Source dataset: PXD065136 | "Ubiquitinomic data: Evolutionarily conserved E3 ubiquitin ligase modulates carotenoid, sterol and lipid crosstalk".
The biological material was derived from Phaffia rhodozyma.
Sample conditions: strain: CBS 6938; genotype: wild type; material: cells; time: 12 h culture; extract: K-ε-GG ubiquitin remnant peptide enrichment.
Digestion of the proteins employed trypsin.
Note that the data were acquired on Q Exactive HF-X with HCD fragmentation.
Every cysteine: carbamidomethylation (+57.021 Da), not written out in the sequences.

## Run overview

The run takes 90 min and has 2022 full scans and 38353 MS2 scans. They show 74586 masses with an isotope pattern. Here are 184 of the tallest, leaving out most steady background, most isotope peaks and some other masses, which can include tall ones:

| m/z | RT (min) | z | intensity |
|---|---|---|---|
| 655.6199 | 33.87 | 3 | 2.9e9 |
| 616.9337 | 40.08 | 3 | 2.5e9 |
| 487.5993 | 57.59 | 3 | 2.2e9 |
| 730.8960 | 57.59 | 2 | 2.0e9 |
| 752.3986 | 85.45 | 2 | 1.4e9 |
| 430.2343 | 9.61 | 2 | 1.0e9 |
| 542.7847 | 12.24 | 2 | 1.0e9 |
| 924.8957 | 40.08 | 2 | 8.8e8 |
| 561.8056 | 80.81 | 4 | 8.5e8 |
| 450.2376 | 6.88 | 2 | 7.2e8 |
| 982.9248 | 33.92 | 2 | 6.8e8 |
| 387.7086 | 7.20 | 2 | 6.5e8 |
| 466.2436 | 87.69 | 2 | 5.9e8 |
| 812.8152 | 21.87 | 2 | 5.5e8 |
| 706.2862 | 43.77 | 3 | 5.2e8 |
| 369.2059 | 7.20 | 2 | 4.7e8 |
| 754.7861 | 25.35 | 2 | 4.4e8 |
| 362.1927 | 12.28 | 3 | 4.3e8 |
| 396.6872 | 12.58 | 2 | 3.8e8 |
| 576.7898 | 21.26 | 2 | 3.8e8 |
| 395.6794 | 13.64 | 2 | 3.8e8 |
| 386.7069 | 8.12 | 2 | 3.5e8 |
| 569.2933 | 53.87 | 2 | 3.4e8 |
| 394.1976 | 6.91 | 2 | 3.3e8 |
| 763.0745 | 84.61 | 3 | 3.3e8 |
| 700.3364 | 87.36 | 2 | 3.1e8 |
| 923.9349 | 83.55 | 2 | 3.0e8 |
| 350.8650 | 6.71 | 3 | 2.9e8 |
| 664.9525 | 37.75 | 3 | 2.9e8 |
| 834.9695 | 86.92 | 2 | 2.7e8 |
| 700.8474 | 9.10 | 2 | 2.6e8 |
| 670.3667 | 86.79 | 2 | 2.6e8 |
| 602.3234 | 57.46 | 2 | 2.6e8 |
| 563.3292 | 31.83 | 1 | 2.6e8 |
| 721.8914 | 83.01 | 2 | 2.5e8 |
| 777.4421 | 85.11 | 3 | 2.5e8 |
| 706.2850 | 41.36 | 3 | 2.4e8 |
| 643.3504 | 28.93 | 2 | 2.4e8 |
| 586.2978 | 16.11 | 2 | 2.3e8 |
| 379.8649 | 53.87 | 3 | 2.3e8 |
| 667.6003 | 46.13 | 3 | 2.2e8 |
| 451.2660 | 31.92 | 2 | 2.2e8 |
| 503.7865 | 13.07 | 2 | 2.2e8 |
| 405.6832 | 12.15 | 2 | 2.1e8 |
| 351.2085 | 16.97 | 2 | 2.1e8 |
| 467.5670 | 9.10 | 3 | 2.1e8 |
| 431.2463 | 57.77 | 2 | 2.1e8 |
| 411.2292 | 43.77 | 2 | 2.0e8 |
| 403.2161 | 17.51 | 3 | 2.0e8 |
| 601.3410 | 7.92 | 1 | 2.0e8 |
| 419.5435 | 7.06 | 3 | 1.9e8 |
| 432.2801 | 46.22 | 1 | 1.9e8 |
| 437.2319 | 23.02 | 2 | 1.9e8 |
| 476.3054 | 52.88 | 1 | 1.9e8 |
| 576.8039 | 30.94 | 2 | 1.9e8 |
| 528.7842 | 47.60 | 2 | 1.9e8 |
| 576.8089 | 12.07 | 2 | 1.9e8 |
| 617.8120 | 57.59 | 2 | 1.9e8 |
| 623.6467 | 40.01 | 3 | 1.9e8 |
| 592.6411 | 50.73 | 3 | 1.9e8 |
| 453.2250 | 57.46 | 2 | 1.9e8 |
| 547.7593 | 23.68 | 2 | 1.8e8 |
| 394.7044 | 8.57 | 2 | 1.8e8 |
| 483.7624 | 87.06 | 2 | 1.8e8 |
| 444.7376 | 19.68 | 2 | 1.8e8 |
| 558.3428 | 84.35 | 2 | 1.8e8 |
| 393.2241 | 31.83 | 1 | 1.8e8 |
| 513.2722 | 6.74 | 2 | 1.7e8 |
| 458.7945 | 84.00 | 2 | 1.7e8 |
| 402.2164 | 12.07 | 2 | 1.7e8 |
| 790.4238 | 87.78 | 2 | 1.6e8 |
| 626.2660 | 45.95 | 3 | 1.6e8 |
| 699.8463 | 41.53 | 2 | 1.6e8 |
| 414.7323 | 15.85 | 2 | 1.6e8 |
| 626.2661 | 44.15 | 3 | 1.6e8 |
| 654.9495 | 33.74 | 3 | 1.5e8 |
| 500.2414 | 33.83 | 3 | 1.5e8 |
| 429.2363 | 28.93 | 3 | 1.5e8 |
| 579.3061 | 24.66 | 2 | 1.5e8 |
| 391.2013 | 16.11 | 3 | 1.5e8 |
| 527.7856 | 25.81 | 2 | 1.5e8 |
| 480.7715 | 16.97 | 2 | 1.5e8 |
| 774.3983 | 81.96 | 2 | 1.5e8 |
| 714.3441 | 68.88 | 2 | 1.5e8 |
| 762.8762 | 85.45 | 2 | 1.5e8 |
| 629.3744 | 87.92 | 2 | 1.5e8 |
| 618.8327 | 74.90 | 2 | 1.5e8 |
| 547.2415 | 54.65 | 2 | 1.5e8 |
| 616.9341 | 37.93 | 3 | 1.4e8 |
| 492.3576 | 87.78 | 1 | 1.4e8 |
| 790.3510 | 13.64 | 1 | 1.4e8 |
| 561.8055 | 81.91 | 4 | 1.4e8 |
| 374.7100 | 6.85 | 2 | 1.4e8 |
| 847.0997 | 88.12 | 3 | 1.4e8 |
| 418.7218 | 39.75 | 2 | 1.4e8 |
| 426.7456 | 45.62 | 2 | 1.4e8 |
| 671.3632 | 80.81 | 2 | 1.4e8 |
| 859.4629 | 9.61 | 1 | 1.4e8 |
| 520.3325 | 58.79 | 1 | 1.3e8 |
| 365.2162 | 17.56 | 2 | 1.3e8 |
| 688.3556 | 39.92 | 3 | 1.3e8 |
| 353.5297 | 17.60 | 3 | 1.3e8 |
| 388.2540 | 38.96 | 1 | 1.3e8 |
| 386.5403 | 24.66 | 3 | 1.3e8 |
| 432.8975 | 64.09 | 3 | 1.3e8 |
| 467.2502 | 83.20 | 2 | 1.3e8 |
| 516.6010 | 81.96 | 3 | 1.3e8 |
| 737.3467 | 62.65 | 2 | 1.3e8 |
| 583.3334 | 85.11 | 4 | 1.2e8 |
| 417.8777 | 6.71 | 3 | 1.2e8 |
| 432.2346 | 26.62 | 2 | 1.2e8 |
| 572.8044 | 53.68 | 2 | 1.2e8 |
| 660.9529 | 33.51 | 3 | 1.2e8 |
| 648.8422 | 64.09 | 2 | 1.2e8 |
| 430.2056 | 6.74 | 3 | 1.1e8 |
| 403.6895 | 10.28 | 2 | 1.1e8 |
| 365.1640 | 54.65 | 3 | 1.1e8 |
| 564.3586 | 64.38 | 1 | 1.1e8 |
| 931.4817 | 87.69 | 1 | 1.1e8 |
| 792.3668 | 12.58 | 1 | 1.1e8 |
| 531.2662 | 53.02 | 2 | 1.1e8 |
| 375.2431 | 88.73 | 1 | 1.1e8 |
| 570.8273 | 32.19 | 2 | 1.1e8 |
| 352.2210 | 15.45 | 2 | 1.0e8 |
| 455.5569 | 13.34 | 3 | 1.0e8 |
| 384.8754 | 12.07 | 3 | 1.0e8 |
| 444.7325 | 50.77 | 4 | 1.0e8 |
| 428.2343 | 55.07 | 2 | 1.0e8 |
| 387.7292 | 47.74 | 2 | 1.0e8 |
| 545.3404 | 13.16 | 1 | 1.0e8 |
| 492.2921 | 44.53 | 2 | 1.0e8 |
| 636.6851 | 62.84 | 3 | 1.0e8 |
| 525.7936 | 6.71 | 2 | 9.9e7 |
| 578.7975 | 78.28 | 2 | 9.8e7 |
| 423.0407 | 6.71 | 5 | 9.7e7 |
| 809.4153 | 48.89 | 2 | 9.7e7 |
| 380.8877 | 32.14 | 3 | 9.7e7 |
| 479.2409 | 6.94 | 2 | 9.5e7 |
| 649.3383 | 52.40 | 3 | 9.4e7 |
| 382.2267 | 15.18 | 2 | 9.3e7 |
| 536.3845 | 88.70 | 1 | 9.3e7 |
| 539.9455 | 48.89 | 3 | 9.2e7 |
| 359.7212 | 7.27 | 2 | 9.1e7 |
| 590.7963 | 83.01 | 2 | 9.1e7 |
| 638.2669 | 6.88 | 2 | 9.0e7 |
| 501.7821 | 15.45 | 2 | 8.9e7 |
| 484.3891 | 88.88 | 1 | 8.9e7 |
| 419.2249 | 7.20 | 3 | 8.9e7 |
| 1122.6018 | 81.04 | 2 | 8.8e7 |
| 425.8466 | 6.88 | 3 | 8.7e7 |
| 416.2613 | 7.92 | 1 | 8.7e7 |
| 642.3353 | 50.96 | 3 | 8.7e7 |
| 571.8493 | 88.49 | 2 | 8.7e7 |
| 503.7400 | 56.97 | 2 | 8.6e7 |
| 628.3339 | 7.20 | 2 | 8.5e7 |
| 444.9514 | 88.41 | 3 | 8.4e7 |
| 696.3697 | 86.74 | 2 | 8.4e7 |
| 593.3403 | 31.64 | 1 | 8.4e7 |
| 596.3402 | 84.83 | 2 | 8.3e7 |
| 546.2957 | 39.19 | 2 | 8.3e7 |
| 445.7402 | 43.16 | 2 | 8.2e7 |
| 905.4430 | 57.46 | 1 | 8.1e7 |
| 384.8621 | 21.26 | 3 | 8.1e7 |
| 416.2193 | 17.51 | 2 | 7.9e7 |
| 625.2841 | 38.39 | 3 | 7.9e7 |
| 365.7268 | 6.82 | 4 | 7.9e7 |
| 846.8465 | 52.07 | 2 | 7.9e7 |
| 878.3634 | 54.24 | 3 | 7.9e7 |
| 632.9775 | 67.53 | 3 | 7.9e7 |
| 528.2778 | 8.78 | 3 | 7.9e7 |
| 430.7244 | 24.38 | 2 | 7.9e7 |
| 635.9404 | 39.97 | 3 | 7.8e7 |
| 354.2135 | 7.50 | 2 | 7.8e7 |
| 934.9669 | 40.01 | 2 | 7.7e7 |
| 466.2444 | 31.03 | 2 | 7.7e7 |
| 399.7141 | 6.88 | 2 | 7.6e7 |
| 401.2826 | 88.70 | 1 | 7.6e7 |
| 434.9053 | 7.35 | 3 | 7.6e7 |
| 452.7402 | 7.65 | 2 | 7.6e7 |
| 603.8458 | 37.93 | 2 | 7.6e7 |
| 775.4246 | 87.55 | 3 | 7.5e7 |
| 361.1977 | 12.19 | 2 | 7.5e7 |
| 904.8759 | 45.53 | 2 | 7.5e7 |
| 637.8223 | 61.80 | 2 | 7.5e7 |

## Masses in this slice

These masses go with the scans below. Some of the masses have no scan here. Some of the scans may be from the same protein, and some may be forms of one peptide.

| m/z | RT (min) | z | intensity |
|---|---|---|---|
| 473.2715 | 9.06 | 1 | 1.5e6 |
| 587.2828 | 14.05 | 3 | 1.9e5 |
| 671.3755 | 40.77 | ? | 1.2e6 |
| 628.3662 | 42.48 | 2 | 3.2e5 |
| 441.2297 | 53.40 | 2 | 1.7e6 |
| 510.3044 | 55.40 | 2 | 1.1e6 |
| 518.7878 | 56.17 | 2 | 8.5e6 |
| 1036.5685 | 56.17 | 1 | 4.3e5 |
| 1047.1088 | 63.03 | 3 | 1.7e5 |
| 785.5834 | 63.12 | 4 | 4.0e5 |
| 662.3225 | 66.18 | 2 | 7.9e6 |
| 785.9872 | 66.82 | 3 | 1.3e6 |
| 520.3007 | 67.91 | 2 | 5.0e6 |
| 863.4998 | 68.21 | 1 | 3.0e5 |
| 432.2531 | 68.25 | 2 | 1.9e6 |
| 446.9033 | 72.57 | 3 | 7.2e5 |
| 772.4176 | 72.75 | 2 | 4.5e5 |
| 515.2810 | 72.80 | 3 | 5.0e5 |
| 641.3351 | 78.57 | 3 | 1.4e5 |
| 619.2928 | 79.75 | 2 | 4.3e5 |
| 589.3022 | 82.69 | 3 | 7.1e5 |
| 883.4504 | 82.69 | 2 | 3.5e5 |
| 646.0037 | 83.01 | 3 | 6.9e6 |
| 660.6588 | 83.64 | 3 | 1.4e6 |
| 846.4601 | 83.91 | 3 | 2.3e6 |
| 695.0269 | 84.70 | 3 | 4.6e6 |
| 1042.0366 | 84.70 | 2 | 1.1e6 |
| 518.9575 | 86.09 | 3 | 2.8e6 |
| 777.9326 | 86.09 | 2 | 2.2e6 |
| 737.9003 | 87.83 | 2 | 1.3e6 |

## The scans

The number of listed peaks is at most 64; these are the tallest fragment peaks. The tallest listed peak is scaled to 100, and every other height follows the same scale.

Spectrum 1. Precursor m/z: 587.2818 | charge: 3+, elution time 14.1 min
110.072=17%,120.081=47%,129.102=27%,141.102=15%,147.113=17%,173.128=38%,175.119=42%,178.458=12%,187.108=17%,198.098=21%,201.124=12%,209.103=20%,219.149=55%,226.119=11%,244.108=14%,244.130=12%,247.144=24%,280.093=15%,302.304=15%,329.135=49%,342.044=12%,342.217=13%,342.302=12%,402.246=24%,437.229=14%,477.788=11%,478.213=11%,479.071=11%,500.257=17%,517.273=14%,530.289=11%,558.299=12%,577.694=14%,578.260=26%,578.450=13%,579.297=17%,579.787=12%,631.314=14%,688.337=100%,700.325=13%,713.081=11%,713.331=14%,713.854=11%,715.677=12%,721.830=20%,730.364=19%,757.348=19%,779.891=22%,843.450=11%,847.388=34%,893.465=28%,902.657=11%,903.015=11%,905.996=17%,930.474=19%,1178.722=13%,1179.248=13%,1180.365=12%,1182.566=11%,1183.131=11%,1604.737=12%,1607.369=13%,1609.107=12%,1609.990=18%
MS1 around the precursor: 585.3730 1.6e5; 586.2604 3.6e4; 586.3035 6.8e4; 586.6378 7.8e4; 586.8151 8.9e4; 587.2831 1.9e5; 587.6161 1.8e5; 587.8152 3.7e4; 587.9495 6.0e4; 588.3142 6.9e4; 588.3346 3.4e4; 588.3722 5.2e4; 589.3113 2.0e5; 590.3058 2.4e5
Assignment: FVAHGCTGK[GG]GNDQVR (0.99)
From: Argininosuccinate synthase (A0A0F7SMM1, Phaffia rhodozyma)
Explained peaks: y6 (688.34); a2 (219.15); Imm-F (120.08); y1 (175.12); b2 (247.14); y3 (402.25); y12^2+ (721.83); y13^2+ (757.35); y7 (930.47); Imm-H (110.07); b4-H2O (437.23); y5 (631.31); y4 (517.27)

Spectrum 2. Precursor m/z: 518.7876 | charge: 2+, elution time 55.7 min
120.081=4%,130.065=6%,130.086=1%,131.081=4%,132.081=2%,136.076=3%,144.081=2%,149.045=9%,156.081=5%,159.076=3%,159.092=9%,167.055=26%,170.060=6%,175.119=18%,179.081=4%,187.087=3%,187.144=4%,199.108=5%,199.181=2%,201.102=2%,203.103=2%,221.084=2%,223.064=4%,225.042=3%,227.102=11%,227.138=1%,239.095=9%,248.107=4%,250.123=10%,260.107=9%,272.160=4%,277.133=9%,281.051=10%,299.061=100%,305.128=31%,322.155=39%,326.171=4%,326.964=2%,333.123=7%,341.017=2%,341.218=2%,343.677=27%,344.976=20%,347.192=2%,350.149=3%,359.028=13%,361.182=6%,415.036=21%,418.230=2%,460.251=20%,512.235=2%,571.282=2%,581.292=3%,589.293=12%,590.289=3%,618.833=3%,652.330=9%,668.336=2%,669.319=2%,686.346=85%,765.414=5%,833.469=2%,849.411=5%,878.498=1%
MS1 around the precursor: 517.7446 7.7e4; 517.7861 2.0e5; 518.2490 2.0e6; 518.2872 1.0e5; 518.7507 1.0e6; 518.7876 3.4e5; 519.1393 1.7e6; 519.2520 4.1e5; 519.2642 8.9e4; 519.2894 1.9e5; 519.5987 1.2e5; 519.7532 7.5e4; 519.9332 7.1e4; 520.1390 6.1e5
Assignment: SALLAYAAEK (0.90)
From: Argininosuccinate synthase (A0A0F7SMM1, Phaffia rhodozyma)
Explained peaks: y6 (652.33); y7 (765.41); b3 (272.16); a2 (131.08); b2 (159.08); y5 (581.29); Imm-Y (136.08); y4 (418.23); y3 (347.19); y1-NH3 (130.09); y8 (878.50)
Probably co-isolated: WYPEVADR (2+, m/z 518.25): y1 (175.12); b2 (350.15); y3 (361.18); y4 (460.25); y5 (589.29); y6 (686.35); y7 (849.41)

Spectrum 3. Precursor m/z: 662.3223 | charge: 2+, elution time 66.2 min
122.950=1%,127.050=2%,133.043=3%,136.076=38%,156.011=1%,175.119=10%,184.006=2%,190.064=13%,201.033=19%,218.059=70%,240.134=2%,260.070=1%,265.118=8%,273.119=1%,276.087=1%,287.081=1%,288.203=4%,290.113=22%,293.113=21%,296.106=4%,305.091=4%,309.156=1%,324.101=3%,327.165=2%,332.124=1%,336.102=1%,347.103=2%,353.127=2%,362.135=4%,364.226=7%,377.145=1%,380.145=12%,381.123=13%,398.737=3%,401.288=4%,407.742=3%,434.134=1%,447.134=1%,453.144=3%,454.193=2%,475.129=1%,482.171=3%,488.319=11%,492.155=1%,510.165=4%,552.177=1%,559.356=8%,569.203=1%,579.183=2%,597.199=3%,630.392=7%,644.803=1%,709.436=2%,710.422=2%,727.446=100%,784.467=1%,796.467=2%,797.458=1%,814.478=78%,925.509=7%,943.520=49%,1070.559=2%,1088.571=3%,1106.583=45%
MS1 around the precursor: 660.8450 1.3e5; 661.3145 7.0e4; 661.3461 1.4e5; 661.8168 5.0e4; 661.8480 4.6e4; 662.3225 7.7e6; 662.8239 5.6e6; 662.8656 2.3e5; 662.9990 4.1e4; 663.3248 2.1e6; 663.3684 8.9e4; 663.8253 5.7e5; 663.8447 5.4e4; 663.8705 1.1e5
Assignment: GCYESPAASILR (0.99)
From: Argininosuccinate synthase (A0A0F7SMM1, Phaffia rhodozyma)
Explained peaks: y7 (727.45); y8 (814.48); b2 (218.06); y9 (943.52); y10 (1106.58); Imm-Y (136.08); internal YE (293.11); a2 (190.06); b3 (381.12); internal YES (380.15); y4 (488.32); y1 (175.12); internal YE-CO (265.12); y5 (559.36); y9-H2O (925.51); y6 (630.39); y7^2+ (364.23); internal CY-CO (296.11); y2 (288.20); internal YES-H2O (362.14); y3 (401.29); b4 (510.17); Imm-C(cam) (133.04); y8-H2O^2+ (398.74); y10-H2O (1088.57); internal CYE (453.14); y8^2+ (407.74); internal CY (324.10); b5 (597.20); a4 (482.17); y8-H2O (796.47); y7-NH3 (710.42); internal SPAA (327.17); a3 (353.13); internal PAA (240.13); b5-H2O (579.18); y7-H2O (709.44); a5 (569.20); y8-NH3 (797.46); b4-H2O (492.16)

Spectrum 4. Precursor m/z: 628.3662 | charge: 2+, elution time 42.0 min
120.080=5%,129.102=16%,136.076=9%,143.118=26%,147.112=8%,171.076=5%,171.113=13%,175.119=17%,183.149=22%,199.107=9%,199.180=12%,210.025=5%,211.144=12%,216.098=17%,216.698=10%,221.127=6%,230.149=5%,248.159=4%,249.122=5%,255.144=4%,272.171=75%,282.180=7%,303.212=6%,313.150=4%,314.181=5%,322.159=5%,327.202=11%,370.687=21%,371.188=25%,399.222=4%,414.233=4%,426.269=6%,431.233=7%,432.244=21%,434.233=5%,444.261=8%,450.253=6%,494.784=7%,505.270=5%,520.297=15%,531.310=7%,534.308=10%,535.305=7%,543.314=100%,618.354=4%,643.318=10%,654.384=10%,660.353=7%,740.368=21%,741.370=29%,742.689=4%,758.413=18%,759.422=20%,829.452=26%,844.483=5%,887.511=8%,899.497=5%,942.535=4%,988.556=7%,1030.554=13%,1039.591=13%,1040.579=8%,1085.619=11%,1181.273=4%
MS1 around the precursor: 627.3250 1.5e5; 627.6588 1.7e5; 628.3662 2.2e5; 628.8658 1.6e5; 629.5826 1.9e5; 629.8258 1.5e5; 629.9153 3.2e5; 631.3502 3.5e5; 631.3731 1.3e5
Assignment: GIPTKVEVPSTK (0.99)
From: Argininosuccinate synthase (A0A0F7SMM1, Phaffia rhodozyma)
Explained peaks: y10^2+ (543.31); a2 (143.12); y4 (432.24); y7 (759.42); y1-H2O (129.10); b2 (171.11); internal PTK (327.20); y10 (1085.62); y10-H2O^2+ (534.31); y6-NH3 (643.32); y8 (887.51); y8^2+ (444.26); y1 (147.11); y9^2+ (494.78); y5 (531.31); y9 (988.56); y6 (660.35); internal PTKV (426.27); y2-H2O (230.15); y2 (248.16); y4-H2O (414.23)

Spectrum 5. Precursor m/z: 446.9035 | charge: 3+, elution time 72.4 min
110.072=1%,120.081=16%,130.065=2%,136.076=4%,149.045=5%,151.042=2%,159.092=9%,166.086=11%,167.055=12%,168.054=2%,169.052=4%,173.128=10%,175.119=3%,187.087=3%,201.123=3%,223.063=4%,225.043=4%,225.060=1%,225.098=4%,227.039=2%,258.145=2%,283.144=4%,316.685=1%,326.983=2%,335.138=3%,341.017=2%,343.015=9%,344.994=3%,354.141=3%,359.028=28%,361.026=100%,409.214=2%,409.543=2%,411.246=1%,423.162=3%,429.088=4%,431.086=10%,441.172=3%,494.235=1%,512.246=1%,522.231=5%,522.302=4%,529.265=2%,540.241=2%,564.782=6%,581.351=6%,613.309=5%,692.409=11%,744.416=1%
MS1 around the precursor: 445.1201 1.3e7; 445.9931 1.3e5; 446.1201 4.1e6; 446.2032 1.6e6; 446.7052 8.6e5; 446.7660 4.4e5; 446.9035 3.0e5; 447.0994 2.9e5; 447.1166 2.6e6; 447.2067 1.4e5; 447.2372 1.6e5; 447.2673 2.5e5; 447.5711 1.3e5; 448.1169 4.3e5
Assignment: IPAFYDRFPGR (0.85); or something unlisted (0.15)
From: Argininosuccinate synthase (A0A0F7SMM1, Phaffia rhodozyma)
Explained peaks: Imm-F (120.08); y9^2+ (564.78); y10^2+ (613.31); Imm-Y (136.08); y1 (175.12); y8^2+ (529.27); y5^2+ (316.69)

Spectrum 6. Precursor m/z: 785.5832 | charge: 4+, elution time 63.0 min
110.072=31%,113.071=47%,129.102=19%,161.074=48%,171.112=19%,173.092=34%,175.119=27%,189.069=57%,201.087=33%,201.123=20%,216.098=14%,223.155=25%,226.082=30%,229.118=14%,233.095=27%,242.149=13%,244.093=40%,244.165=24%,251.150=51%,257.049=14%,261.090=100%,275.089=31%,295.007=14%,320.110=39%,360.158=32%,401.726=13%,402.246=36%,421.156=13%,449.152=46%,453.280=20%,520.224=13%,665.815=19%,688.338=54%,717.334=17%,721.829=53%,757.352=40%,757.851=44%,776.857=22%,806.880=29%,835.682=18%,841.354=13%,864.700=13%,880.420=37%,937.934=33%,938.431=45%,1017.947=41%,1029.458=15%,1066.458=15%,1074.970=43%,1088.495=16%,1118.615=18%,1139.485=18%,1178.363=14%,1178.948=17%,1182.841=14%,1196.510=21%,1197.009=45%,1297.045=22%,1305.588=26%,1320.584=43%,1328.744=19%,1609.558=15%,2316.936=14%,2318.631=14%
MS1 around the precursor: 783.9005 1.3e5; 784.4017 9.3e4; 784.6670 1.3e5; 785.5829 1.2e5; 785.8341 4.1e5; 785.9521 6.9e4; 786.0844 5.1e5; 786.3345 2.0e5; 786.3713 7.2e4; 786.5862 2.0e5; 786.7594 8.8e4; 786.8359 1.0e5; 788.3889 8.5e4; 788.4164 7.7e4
Compared with scan 1, this peptide measures about 1379.48 Da heavier. Recurring here: scan 1's y1, y3, y6, y12^2+ and y13^2+.
Assignment: GMMEVAENENCDFVAHGCTGK[GG]GNDQVR (0.99)
From: Argininosuccinate synthase (A0A0F7SMM1, Phaffia rhodozyma)
Explained peaks: b2 (189.07); y6 (688.34); y12^2+ (721.83); a2 (161.07); b4 (449.15); y20^2+ iso1 (1197.01); y16^2+ iso1 (938.43); y13^2+ iso1 (757.85); y18^2+ (1074.97); y17^2+ (1017.95); y13^2+ (757.35); b3 (320.11); y15^2+ (880.42); y3 (402.25); y16^2+ (937.93); internal MEV (360.16); Imm-H (110.07); y14^2+ (806.88); y1 (175.12); y11 (1305.59); y20^2+ (1196.51); y19^2+ (1139.49); y18-NH3^2+ (1066.46); a4 (421.16); y22^3+ (864.70)

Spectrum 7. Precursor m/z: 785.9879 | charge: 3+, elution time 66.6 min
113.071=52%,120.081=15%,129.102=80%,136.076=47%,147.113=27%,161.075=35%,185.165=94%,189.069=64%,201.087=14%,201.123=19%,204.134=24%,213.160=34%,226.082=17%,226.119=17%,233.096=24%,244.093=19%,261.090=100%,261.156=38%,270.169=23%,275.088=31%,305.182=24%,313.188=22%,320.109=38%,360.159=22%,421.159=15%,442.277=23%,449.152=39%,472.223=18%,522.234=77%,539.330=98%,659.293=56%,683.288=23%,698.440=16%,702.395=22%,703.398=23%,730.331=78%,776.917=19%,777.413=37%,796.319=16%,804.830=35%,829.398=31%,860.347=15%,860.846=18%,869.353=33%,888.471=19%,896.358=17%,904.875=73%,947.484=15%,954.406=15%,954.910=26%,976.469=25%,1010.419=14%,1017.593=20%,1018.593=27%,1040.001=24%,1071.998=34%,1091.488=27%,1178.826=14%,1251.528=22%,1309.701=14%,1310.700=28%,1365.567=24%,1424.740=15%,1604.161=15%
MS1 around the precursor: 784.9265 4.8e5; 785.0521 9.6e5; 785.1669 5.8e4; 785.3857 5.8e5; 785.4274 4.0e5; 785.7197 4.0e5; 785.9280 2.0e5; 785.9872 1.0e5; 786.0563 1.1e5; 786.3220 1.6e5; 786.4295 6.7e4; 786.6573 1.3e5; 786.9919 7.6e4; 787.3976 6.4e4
Relative to scan 6, this peptide measures about 783.36 Da lighter. The peaks in common include scan 6's b2, b3 and b4. Moved by the same mass, divided by the ion's charge: that scan's y11 to 522.23 (y5 here), y18^2+ to 683.29 (y12^2+ here), y20^2+ to 804.83 (y14^2+ here).
Assignment: GMMEVAENENCDFVAHGCTGK (0.99)
From: Argininosuccinate synthase (A0A0F7SMM1, Phaffia rhodozyma)
Explained peaks: internal ME (261.09); y1-H2O (129.10); y7 (730.33); y5 (522.23); y16^2+ (904.88); b2 (189.07); y6 (659.29); b4 (449.15); b3 (320.11); y14^2+ (804.83); a2 (161.08); y15^2+ (869.35); y8 (829.40); y10 (1091.49); y1 (147.11); y17^2+ iso1 (954.91); y9 (976.47); y2 (204.13); internal ME-CO (233.10); y12 (1365.57); y3 (305.18); y12^2+ (683.29); internal MEV (360.16); y11 (1251.53); internal EN (244.09); y15-NH3^2+ (860.85); y16-NH3^2+ (896.36); internal EN-H2O (226.08); y14-NH3^2+ (796.32); a4 (421.16); y17^2+ (954.41); y15-H2O^2+ (860.35); Imm-F (120.08); internal AE (201.09); y18-NH3^2+ (1010.42)

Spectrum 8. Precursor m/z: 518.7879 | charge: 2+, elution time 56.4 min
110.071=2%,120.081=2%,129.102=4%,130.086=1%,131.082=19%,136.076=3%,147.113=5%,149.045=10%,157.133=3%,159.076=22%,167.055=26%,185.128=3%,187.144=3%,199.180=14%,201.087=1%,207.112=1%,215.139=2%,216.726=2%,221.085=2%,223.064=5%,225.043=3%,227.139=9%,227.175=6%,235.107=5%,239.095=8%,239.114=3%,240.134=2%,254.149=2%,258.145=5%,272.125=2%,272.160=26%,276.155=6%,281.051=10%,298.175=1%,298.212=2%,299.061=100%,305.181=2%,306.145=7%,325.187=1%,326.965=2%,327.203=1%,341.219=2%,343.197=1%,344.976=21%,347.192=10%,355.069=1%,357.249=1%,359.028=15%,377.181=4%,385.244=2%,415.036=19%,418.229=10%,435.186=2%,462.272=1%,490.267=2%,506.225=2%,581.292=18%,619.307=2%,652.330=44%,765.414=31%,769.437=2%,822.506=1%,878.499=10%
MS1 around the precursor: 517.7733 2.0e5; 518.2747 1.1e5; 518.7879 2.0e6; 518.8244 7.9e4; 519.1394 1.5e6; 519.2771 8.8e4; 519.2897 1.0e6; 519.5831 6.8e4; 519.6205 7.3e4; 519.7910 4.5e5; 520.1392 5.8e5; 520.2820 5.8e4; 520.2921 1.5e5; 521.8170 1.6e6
The same precursor as scan 2. The peaks in common include that scan's b2, b3, y3, y4, y5, y6, y7 and y8.
Assignment: SALLAYAAEK (0.99)
From: Argininosuccinate synthase (A0A0F7SMM1, Phaffia rhodozyma)
Explained peaks: y6 (652.33); y7 (765.41); b3 (272.16); b2 (159.08); a2 (131.08); y5 (581.29); internal LL-CO (199.18); y3 (347.19); y8 (878.50); y4 (418.23); internal AYA (306.15); y2 (276.16); internal LL (227.18); y1 (147.11); y2-H2O (258.15); internal AY (235.11); y1-H2O (129.10); internal AYAA (377.18); internal AL-CO (157.13); Imm-Y (136.08); internal AL (185.13); b4 (385.24); b3-H2O (254.15); internal ALL (298.21); internal AAE (272.13); internal YAAE (435.19); y1-NH3 (130.09); internal AY-CO (207.11); a4 (357.25); internal AE (201.09)

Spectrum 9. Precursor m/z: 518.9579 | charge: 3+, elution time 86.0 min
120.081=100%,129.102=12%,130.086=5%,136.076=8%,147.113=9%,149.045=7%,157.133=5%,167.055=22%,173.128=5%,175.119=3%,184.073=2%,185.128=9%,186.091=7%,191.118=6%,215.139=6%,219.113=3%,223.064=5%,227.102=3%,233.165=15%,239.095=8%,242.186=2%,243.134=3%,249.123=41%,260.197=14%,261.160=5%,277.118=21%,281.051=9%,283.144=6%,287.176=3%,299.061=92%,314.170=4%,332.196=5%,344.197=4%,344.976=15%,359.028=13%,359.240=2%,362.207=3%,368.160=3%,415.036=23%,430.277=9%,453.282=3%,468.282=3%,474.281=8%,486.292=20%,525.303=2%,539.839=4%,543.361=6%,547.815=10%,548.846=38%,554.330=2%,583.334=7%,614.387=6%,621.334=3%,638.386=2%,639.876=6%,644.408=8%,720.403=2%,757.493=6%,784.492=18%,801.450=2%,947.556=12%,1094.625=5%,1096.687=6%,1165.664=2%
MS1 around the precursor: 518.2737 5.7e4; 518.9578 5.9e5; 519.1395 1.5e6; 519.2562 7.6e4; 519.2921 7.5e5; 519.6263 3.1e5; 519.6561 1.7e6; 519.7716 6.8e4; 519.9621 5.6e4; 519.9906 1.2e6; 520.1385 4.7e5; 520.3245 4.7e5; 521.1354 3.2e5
Assignment: FELAFYGLKPEIK (0.99)
From: Argininosuccinate synthase (A0A0F7SMM1, Phaffia rhodozyma)
Explained peaks: Imm-F (120.08); a2 (249.12); b2 (277.12); y4 (486.29); y7 (784.49); y2 (260.20); y1-H2O (129.10); y8 (947.56); y9^2+ (547.82); internal LA (185.13); y1 (147.11); Imm-Y (136.08); y8^2+ (474.28); y10^2+ (583.33); internal AF-CO (191.12); internal EL-CO (215.14); y11^2+ (639.88); y5 (614.39); internal LA-CO (157.13); internal LAF (332.20); y9 (1094.63); y1-NH3 (130.09); internal ELA (314.17); internal EL (243.13); y4-H2O (468.28); internal FYG (368.16); internal AF (219.11); internal PE (227.10); a3 (362.21); y10 (1165.66); y2-H2O (242.19)

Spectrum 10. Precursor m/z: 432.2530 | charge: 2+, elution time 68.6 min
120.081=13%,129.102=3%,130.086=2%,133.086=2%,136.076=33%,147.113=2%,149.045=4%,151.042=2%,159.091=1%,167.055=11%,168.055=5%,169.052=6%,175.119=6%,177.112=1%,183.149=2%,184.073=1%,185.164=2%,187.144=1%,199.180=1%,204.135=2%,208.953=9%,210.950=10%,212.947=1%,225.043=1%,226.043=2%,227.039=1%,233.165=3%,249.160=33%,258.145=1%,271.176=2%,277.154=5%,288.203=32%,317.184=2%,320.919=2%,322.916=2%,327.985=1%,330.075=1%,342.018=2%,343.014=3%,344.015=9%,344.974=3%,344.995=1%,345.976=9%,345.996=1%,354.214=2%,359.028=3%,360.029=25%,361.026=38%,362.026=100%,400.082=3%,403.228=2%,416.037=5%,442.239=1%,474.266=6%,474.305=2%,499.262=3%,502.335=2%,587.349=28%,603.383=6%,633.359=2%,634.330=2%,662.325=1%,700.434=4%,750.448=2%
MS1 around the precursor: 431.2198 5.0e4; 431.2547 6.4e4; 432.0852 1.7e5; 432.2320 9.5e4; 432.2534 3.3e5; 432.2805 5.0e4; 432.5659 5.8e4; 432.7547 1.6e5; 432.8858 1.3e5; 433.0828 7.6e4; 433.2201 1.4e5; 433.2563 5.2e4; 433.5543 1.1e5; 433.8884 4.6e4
Assignment: YILADLR (0.99)
From: Argininosuccinate synthase (A0A0F7SMM1, Phaffia rhodozyma)
Explained peaks: Imm-Y (136.08); a2 (249.16); y2 (288.20); y5 (587.35); y1 (175.12); y4 (474.27); b2 (277.15); y6 (700.43); y2-NH3 (271.18); y3 (403.23)

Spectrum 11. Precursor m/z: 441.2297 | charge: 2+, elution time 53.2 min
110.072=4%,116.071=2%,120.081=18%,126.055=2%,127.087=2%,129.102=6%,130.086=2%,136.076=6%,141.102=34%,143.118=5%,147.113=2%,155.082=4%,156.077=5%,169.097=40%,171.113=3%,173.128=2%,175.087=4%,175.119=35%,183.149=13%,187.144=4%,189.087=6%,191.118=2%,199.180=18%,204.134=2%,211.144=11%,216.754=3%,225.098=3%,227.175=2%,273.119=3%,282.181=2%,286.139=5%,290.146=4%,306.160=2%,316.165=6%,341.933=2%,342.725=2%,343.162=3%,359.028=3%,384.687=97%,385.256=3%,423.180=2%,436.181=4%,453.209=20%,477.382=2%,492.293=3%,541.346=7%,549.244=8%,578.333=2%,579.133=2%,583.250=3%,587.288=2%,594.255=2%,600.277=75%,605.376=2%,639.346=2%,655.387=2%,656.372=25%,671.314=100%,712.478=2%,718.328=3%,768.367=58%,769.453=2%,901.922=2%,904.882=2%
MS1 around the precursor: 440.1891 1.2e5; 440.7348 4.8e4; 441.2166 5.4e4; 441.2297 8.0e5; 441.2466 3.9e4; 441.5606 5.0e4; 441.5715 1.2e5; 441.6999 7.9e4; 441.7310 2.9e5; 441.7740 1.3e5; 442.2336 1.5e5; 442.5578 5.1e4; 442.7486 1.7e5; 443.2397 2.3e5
Assignment: IPAFYDR (0.99)
From: Argininosuccinate synthase (A0A0F7SMM1, Phaffia rhodozyma)
Explained peaks: y5 (671.31); y6^2+ (384.69); y4 (600.28); y6 (768.37); internal PA (169.10); y1 (175.12); internal PA-CO (141.10); y3 (453.21); Imm-F (120.08); a2 (183.15); b2 (211.14); internal PAF (316.17); Imm-Y (136.08); y2 (290.15); y3-NH3 (436.18); y2-NH3 (273.12); y4-NH3 (583.25); internal PAFYD (594.26); b3 (282.18)

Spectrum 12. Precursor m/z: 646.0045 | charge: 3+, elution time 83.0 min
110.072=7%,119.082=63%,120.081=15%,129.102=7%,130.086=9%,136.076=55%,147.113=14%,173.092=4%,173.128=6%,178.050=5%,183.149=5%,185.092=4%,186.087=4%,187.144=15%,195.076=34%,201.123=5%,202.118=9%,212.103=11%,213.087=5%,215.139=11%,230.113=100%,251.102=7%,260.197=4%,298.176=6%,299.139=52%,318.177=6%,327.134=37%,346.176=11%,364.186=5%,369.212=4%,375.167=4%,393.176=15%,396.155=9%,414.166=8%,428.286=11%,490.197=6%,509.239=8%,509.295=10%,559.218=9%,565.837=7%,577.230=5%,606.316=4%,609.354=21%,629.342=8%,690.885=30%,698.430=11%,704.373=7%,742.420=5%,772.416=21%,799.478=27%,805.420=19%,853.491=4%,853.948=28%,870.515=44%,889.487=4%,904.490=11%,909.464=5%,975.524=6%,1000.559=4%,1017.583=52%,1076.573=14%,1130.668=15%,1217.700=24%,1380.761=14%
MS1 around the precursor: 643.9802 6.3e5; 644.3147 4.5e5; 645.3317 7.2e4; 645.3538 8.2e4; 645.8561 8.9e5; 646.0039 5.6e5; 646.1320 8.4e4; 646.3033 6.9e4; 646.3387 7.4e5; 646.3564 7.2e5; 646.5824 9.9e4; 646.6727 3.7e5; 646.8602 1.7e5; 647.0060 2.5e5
Assignment: TQYYYSLFATNRPALK (0.99)
From: Nuclear transport factor 2 (A0A0F7SQ96, Phaffia rhodozyma)
Explained peaks: b2 (230.11); Imm-Y (136.08); internal YY-CO (299.14); y9 (1017.58); y8 (870.52); internal YY (327.13); y12^2+ (690.89); y14^2+ (853.95); y7 (799.48); y11 (1217.70); y11^2+ (609.35); y13^2+ (772.42); y10 (1130.67); Imm-F (120.08); b3 (393.18); y1 (147.11); y12 (1380.76); y6 (698.43); internal YSL-H2O (346.18); b2-H2O (212.10); y4 (428.29); y9^2+ (509.30); internal YYS-H2O (396.16); a2 (202.12); y1-NH3 (130.09); internal YYS (414.17); y10^2+ (565.84); y1-H2O (129.10); internal YS (251.10); internal SL-CO (173.13); internal YYY (490.20); y15-NH3^2+ (909.46); internal SL (201.12); internal YSL (364.19); b2-NH3 (213.09); internal YYYS (577.23); y2 (260.20); b3-H2O (375.17); internal AT (173.09); y9-NH3 (1000.56); y8-NH3 (853.49)

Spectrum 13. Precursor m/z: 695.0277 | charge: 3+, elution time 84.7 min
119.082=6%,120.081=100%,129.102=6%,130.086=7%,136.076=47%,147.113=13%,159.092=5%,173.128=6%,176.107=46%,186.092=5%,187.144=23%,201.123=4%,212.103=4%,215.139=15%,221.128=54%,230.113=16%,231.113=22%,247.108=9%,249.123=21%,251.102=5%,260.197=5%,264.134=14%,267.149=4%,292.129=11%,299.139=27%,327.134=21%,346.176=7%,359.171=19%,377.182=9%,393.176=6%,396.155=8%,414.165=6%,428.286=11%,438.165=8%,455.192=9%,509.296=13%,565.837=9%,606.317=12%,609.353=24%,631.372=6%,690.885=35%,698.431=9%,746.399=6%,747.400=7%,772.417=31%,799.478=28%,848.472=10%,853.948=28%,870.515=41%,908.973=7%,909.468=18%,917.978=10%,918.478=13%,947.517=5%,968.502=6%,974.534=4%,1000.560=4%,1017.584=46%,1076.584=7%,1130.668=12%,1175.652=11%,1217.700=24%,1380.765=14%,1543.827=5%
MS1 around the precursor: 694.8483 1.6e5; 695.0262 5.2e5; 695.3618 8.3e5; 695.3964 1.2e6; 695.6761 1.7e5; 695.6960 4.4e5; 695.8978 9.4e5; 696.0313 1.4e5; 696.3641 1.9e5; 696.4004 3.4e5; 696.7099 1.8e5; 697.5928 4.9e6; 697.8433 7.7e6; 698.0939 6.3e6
Against scan 12, this peptide measures about 147.07 Da heavier. Recurring here: that scan's y10, y10^2+, y11, y11^2+, y12, y12^2+, y13^2+ and y14^2+. Shifted by that mass: that scan's b2 to 377.18 (b3 here).
Assignment: FTQYYYSLFATNRPALK (0.99)
From: Nuclear transport factor 2 (A0A0F7SQ96, Phaffia rhodozyma)
Explained peaks: Imm-F (120.08); a2 (221.13); Imm-Y (136.08); y9 (1017.58); y8 (870.52); y12^2+ (690.89); y13^2+ (772.42); y14^2+ (853.95); y7 (799.48); internal YY-CO (299.14); y11^2+ (609.35); y11 (1217.70); b2-H2O (231.11); b2 (249.12); internal YY (327.13); b3-H2O (359.17); y15-NH3^2+ (909.47); internal TQ (230.11); internal QY-CO (264.13); y12 (1380.77); y1 (147.11); y9^2+ (509.30); y15^2+ iso1 (918.48); y10 (1130.67); y4 (428.29); internal QY (292.13); y15^2+ (917.98); y6 (698.43); internal QYY (455.19); y10^2+ (565.84); b3 (377.18); internal YYS-H2O (396.16); y1-NH3 (130.09); y15-H2O^2+ (908.97); internal YYS (414.17); y16^2+ (968.50); internal SL-CO (173.13); y1-H2O (129.10); internal TQY (393.18); y2 (260.20); y13 (1543.83); internal YS (251.10); internal SL (201.12); internal TQ-H2O (212.10); y9-NH3 (1000.56)

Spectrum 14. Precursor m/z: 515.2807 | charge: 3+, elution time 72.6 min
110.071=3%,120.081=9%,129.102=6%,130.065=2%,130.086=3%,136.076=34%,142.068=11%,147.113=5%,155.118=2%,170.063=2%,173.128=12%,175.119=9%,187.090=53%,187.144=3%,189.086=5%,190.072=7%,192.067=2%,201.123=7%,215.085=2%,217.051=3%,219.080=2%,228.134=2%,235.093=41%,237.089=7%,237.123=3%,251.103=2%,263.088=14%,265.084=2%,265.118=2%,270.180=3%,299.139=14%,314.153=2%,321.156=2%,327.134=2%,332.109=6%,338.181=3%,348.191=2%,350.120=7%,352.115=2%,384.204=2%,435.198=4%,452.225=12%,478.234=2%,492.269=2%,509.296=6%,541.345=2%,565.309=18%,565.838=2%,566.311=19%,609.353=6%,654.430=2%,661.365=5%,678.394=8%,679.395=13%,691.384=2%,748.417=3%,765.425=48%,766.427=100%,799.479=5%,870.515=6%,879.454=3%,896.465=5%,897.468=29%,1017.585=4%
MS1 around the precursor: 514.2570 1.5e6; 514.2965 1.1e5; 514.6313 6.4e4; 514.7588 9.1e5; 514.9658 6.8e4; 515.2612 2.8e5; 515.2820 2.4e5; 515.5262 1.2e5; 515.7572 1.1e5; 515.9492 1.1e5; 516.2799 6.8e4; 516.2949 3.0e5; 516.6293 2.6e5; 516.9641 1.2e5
Against scan 12, this peptide measures about 392.17 Da lighter. Recurring here: scan 12's y1, y7, y8, y9, y9^2+, y10^2+ and y11^2+.
Assignment: YYSLFATNRPALK (0.95)
From: Nuclear transport factor 2 (A0A0F7SQ96, Phaffia rhodozyma)
Explained peaks: Imm-Y (136.08); a2 (299.14); Imm-F (120.08); y11^2+ (609.35); y8 (870.52); y1-H2O (129.10); y9^2+ (509.30); y7 (799.48); y1 (147.11); y9 (1017.59); y1-NH3 (130.09); y10^2+ (565.84); b2 (327.13)

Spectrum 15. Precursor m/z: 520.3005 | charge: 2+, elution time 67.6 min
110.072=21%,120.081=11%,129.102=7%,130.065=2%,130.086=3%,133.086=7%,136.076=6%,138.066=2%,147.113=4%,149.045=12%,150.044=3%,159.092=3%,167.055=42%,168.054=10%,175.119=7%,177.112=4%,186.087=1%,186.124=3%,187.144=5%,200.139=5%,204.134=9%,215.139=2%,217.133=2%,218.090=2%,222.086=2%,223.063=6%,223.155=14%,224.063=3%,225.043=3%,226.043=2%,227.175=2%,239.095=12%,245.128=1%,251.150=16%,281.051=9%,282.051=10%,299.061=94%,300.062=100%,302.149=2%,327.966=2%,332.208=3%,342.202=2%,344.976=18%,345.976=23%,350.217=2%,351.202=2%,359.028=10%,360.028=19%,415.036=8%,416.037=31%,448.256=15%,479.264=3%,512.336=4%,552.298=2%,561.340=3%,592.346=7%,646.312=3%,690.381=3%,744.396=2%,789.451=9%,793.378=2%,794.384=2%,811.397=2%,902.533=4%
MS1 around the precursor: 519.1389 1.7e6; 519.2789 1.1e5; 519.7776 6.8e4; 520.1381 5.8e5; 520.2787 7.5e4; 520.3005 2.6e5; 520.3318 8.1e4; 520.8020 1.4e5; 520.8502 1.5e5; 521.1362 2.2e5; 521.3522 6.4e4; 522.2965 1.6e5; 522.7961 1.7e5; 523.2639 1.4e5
Assignment: HLVELPFGK (0.99)
From: Nuclear transport factor 2 (A0A0F7SQ96, Phaffia rhodozyma)
Explained peaks: Imm-H (110.07); b2 (251.15); y4 (448.26); a2 (223.16); Imm-F (120.08); y2 (204.13); y7 (789.45); b5 (592.35); y1-H2O (129.10); y8 (902.53); y1 (147.11); b4 (479.26); y5 (561.34); b3-H2O (332.21); y2-H2O (186.12); y6 (690.38); y1-NH3 (130.09); internal LVE (342.20); b3 (350.22); y3 (351.20); internal PFG (302.15)

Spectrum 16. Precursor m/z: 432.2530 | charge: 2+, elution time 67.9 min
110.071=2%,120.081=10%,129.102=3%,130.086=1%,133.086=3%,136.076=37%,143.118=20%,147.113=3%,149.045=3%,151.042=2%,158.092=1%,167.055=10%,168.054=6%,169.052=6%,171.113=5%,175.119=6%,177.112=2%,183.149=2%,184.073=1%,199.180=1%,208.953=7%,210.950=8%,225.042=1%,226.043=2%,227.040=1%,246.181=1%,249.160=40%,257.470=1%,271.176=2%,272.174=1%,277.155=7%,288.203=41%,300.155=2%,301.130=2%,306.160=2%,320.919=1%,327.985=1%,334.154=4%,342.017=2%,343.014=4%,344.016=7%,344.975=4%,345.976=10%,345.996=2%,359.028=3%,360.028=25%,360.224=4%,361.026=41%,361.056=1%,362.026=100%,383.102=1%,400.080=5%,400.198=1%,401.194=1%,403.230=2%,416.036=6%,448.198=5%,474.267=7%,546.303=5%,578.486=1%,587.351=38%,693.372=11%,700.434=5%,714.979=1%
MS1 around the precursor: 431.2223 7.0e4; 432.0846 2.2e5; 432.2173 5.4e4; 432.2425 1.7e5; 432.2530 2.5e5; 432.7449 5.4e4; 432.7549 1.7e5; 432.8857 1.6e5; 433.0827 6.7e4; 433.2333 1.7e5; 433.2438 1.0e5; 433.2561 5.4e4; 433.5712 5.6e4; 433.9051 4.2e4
Same precursor as scan 10. Recurring here: scan 10's b2, y1, y2, y3, y4, y5 and y6.
Assignment: YILADLR (0.99)
From: Argininosuccinate synthase (A0A0F7SMM1, Phaffia rhodozyma)
Explained peaks: y2 (288.20); a2 (249.16); y5 (587.35); Imm-Y (136.08); y4 (474.27); b2 (277.16); y1 (175.12); y6 (700.43); y3 (403.23); internal LAD (300.16); y2-NH3 (271.18); y1-NH3 (158.09)

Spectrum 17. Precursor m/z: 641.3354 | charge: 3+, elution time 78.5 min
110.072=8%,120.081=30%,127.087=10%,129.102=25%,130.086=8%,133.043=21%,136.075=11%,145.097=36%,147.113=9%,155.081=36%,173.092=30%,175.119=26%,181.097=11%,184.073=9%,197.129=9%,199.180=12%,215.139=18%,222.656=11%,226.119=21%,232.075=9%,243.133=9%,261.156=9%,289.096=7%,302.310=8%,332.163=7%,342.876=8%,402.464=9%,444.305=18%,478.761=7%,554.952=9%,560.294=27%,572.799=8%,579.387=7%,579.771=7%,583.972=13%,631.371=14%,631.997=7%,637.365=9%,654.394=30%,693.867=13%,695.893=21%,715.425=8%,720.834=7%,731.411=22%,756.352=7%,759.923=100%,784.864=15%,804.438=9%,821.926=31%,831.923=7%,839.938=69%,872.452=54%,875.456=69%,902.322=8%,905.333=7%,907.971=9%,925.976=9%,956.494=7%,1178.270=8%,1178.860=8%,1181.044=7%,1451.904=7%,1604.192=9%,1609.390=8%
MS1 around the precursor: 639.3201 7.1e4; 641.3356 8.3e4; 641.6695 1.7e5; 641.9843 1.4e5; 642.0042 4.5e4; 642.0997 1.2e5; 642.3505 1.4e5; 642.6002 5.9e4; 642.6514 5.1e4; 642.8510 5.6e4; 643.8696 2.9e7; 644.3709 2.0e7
Assignment: ATACGAEK[GG]YILADLRR (0.99)
From: Argininosuccinate synthase (A0A0F7SMM1, Phaffia rhodozyma)
Explained peaks: y12^2+ (759.92); y14^2+ (875.46); y13^2+ (839.94); b2-H2O (155.08); a2 (145.10); b2 (173.09); y13^3+ (560.29); y1 (175.12); y11^2+ (731.41); Imm-C(cam) (133.04); y10^2+ (695.89); b3-H2O (226.12); y3 (444.31); y9^2+ (631.37); y14^3+ (583.97); Imm-Y (136.08); y3^2+ (222.66); internal AC (232.08); y15^2+ (925.98); internal ACG (289.10)

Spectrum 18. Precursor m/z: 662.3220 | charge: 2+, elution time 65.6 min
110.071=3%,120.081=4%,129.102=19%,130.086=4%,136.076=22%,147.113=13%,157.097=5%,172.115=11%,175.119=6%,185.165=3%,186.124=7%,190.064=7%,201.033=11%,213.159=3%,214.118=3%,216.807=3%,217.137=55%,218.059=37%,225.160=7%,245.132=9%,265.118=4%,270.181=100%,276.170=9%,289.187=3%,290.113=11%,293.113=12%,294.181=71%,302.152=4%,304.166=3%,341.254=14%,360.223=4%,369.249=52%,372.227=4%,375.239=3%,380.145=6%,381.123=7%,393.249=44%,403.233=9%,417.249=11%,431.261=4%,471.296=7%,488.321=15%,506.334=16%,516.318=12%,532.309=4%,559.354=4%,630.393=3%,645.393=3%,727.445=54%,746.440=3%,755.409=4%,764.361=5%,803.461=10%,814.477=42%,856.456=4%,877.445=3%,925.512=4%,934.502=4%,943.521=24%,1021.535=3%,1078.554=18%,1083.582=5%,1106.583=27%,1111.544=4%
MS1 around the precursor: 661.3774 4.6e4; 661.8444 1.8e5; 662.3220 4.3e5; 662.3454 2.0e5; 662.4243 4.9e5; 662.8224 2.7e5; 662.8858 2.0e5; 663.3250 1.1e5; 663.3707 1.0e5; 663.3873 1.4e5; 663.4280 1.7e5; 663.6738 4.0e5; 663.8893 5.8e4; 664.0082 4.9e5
The same precursor as scan 3. The peaks in common include that scan's y1, y4, y5, y6, y7, y8, y9 and y10.
Assignment: GCYESPAASILR (0.99)
From: Argininosuccinate synthase (A0A0F7SMM1, Phaffia rhodozyma)
Explained peaks: y7 (727.45); y8 (814.48); b2 (218.06); y10 (1106.58); y9 (943.52); Imm-Y (136.08); y4 (488.32); a2 (190.06); b3 (381.12); y4-NH3 (471.30); y1 (175.12); internal YES (380.15); y5 (559.35); y9-H2O (925.51); y6 (630.39)

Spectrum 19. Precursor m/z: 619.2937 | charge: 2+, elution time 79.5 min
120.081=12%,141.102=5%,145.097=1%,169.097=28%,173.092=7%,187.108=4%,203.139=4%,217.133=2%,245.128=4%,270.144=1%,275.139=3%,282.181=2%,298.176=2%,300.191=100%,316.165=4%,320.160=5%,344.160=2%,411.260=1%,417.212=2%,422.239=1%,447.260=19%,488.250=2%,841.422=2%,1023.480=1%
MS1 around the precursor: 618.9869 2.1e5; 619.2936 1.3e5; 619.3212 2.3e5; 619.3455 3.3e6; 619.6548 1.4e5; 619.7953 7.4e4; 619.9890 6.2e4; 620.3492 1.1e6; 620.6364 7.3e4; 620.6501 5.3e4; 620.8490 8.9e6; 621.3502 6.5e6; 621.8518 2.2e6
Assignment: DVSMLTWEEK (0.60); or something unlisted (0.40)
From: Nuclear transport factor 2 (A0A0F7SQ96, Phaffia rhodozyma), if the peptide is right
Explained peaks: a2 (187.11); y8 (1023.48)

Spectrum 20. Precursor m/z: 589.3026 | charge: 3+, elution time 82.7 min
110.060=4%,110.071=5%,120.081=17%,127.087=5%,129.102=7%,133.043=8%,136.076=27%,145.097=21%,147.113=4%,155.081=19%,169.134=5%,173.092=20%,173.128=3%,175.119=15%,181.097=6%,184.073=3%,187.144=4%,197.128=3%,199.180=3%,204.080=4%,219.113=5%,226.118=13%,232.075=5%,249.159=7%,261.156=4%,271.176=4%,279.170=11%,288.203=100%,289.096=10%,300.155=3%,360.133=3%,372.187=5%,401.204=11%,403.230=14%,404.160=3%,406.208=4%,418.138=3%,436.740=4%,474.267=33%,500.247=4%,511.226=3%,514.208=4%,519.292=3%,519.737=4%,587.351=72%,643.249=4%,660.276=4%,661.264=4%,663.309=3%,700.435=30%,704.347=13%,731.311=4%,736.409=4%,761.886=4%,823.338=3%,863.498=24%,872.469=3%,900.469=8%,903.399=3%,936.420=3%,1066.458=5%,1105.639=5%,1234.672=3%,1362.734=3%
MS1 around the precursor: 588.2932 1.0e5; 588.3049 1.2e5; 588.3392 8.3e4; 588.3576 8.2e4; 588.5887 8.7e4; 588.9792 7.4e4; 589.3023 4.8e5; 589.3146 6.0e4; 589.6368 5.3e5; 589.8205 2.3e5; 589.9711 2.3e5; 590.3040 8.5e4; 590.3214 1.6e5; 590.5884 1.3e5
Against scan 17, the neutral mass is about 156.10 Da lighter. The peaks in common include that scan's b2 and y1. Moved by the same mass, divided by the ion's charge: that scan's y3 to 288.20 (y2 here), y13^2+ to 761.89 (y12^2+ here).
Assignment: ATACGAEK[GG]YILADLR (0.99)
From: Argininosuccinate synthase (A0A0F7SMM1, Phaffia rhodozyma)
Explained peaks: y2 (288.20); y5 (587.35); y4 (474.27); y6 (700.44); Imm-Y (136.08); y7 (863.50); a2 (145.10); b2 (173.09); b2-H2O (155.08); y1 (175.12); y3 (403.23); b3-H2O (226.12); internal ACG (289.10); Imm-C(cam) (133.04); y8 (1105.64); b9 (1066.46); internal AC (232.08); internal EK[GG] (372.19); internal GAEK[GG] (500.25); b7 (661.26); b7-H2O (643.25); internal K[GG]Y (406.21); y12^2+ (761.89); internal AC-CO (204.08); b6-H2O (514.21); y2-NH3 (271.18); internal LAD (300.16); b8 (903.40); internal CGAE (418.14); b4 (404.16); internal ACGA (360.13); y9 (1234.67); internal K[GG]YI (519.29); y11 (1362.73)

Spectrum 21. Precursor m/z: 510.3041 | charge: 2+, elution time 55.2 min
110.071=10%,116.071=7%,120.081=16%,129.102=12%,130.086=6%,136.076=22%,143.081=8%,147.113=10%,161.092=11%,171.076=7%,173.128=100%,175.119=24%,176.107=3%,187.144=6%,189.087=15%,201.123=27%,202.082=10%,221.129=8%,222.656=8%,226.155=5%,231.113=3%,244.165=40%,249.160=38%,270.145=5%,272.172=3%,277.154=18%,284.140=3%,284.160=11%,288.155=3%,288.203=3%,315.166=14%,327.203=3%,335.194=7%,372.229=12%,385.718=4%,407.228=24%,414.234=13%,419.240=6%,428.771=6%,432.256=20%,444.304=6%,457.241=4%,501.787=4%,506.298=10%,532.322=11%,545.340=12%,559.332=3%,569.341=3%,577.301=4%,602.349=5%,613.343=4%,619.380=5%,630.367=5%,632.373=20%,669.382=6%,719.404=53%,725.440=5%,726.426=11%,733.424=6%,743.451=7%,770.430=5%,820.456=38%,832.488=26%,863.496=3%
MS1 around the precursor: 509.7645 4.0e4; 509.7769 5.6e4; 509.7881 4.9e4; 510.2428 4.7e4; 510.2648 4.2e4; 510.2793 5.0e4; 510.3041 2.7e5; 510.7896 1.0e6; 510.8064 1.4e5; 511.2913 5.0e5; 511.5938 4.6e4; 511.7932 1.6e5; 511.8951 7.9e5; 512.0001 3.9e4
Against scan 10, the neutral mass is about 156.10 Da heavier. The peaks in common include scan 10's b2 and y1. Shifted by that mass: that scan's y2 to 444.30 (y3 here), y3 to 559.33 (y4 here), y4 to 630.37 (y5 here), y5 to 743.45 (y6 here).
Assignment: YILADLRR (0.98)
From: Argininosuccinate synthase (A0A0F7SMM1, Phaffia rhodozyma)
Explained peaks: a2 (249.16); y1 (175.12); Imm-Y (136.08); b2 (277.15); y6^2+ (372.23); y6-NH3 (726.43); y6 (743.45); y3 (444.30); y7^2+ (428.77); y6-H2O (725.44); y5 (630.37); y5-NH3 (613.34); parent-NH3^2+ (501.79); y4 (559.33)

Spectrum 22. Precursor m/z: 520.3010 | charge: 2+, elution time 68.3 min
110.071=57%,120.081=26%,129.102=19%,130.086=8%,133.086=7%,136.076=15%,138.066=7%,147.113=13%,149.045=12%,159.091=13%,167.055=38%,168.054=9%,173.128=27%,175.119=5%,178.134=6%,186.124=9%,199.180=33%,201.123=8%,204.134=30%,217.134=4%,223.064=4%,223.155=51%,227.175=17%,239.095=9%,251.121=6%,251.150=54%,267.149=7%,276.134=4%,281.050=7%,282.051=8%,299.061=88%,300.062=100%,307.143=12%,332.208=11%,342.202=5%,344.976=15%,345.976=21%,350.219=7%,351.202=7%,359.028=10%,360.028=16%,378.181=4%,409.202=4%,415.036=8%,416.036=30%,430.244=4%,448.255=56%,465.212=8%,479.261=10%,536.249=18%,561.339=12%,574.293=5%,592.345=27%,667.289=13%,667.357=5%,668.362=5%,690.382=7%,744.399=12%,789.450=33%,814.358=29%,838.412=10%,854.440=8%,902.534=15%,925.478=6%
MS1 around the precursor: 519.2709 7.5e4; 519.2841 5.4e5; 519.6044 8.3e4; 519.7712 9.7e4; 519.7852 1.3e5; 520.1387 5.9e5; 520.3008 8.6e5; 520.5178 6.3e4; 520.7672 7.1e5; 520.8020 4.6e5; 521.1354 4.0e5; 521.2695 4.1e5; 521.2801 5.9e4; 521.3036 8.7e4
The same precursor as scan 15. The peaks in common include that scan's y1, y2, y3, y4, y5, y6, y7 and y8.
Assignment: HLVELPFGK (0.99)
From: Nuclear transport factor 2 (A0A0F7SQ96, Phaffia rhodozyma)
Explained peaks: Imm-H (110.07); y4 (448.26); b2 (251.15); a2 (223.16); y7 (789.45); y2 (204.13); b5 (592.35); Imm-F (120.08); y1-H2O (129.10); y8 (902.53); y1 (147.11); y5 (561.34); b3-H2O (332.21); b4 (479.26); y2-H2O (186.12); y1-NH3 (130.09); y6 (690.38); y3 (351.20); b3 (350.22); internal LVE (342.20); y4-H2O (430.24)
Probably co-isolated: LLFMASACK (2+, m/z 520.77): b2 (227.18); y2 (307.14); y3 (378.18); y4 (465.21); y5 (536.25); y6 (667.29); y7 (814.36)

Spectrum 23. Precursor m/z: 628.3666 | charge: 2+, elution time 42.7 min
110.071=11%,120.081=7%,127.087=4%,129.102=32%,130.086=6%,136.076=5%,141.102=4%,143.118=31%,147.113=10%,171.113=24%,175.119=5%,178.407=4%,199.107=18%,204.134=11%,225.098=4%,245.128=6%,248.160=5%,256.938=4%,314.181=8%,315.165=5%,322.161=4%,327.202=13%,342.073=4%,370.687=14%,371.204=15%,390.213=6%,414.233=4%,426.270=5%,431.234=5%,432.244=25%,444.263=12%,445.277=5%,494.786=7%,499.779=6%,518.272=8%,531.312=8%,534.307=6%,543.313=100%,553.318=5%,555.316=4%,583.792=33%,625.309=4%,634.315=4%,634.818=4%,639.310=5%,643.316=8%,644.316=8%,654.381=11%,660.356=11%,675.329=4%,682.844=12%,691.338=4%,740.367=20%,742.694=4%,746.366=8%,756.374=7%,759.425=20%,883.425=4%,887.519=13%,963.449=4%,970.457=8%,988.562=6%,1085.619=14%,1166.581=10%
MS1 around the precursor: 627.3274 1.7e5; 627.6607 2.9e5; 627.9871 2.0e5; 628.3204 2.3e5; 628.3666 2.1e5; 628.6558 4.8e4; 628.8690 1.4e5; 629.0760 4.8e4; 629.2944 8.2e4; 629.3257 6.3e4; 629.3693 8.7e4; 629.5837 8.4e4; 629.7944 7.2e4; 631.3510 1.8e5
The same precursor as scan 4. Shared peaks include scan 4's y6, y7, y8, y8^2+, y9, y9^2+, y10 and y10^2+.
Assignment: GIPTKVEVPSTK (0.99)
From: Argininosuccinate synthase (A0A0F7SMM1, Phaffia rhodozyma)
Explained peaks: y10^2+ (543.31); y1-H2O (129.10); a2 (143.12); y4 (432.24); b2 (171.11); y7 (759.43); internal PT (199.11); y10 (1085.62); internal PTK (327.20); y8 (887.52); y8^2+ (444.26); internal PTKVEV (654.38); y6 (660.36); y1 (147.11); y5 (531.31); y9^2+ (494.79); y10-H2O^2+ (534.31); y1-NH3 (130.09); y9 (988.56); internal PTKV (426.27); y2 (248.16); y4-H2O (414.23); b11^2+ (555.32)

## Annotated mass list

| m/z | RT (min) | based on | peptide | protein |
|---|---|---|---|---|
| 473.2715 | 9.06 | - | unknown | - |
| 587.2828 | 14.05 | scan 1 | FVAHGCTGK[GG]GNDQVR | Argininosuccinate synthase (A0A0F7SMM1) |
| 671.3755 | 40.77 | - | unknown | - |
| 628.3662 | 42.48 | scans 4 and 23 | GIPTKVEVPSTK | Argininosuccinate synthase (A0A0F7SMM1) |
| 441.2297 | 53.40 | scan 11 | IPAFYDR | Argininosuccinate synthase (A0A0F7SMM1) |
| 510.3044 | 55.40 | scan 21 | YILADLRR | Argininosuccinate synthase (A0A0F7SMM1) |
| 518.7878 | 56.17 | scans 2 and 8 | SALLAYAAEK | Argininosuccinate synthase (A0A0F7SMM1) |
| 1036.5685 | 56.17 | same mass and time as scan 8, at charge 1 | SALLAYAAEK | Argininosuccinate synthase (A0A0F7SMM1) |
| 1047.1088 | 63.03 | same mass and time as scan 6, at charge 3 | GMMEVAENENCDFVAHGCTGK[GG]GNDQVR | Argininosuccinate synthase (A0A0F7SMM1) |
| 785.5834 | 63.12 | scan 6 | GMMEVAENENCDFVAHGCTGK[GG]GNDQVR | Argininosuccinate synthase (A0A0F7SMM1) |
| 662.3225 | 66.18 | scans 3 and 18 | GCYESPAASILR | Argininosuccinate synthase (A0A0F7SMM1) |
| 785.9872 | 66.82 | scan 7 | GMMEVAENENCDFVAHGCTGK | Argininosuccinate synthase (A0A0F7SMM1) |
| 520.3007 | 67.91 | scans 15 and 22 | HLVELPFGK | Nuclear transport factor 2 (A0A0F7SQ96) |
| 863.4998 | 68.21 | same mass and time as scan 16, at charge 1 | YILADLR | Argininosuccinate synthase (A0A0F7SMM1) |
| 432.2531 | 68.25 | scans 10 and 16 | YILADLR | Argininosuccinate synthase (A0A0F7SMM1) |
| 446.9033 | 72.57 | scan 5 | IPAFYDRFPGR | Argininosuccinate synthase (A0A0F7SMM1) |
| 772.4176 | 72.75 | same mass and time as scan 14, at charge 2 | YYSLFATNRPALK | Nuclear transport factor 2 (A0A0F7SQ96) |
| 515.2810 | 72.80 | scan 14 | YYSLFATNRPALK | Nuclear transport factor 2 (A0A0F7SQ96) |
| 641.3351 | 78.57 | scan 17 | ATACGAEK[GG]YILADLRR | Argininosuccinate synthase (A0A0F7SMM1) |
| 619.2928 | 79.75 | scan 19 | DVSMLTWEEK (uncertain) | Nuclear transport factor 2 (A0A0F7SQ96), if the peptide is right |
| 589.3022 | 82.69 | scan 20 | ATACGAEK[GG]YILADLR | Argininosuccinate synthase (A0A0F7SMM1) |
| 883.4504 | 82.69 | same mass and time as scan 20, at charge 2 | ATACGAEK[GG]YILADLR | Argininosuccinate synthase (A0A0F7SMM1) |
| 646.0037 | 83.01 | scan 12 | TQYYYSLFATNRPALK | Nuclear transport factor 2 (A0A0F7SQ96) |
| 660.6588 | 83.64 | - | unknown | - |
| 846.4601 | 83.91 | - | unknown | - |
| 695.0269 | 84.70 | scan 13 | FTQYYYSLFATNRPALK | Nuclear transport factor 2 (A0A0F7SQ96) |
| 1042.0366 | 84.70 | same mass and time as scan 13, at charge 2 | FTQYYYSLFATNRPALK | Nuclear transport factor 2 (A0A0F7SQ96) |
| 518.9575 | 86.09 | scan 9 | FELAFYGLKPEIK | Argininosuccinate synthase (A0A0F7SMM1) |
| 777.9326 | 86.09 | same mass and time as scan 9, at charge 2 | FELAFYGLKPEIK | Argininosuccinate synthase (A0A0F7SMM1) |
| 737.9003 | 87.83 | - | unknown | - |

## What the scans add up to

- Scans 1, 2, 3, 4, 5, 6, 7, 8, 9, 10, 11, 16, 17, 18, 20, 21 and 23: 13 peptides of Argininosuccinate synthase (A0A0F7SMM1, Phaffia rhodozyma). These scans cover residues 54-69, 104-143, 150-170, 233-244 and 283-294 of its 428 residues.
- Scans 12, 13, 14, 15 and 22: 4 peptides of Nuclear transport factor 2 (A0A0F7SQ96, Phaffia rhodozyma). These scans cover residues 11-27 and 52-60 of its 123 residues. Scan 19 may belong here too.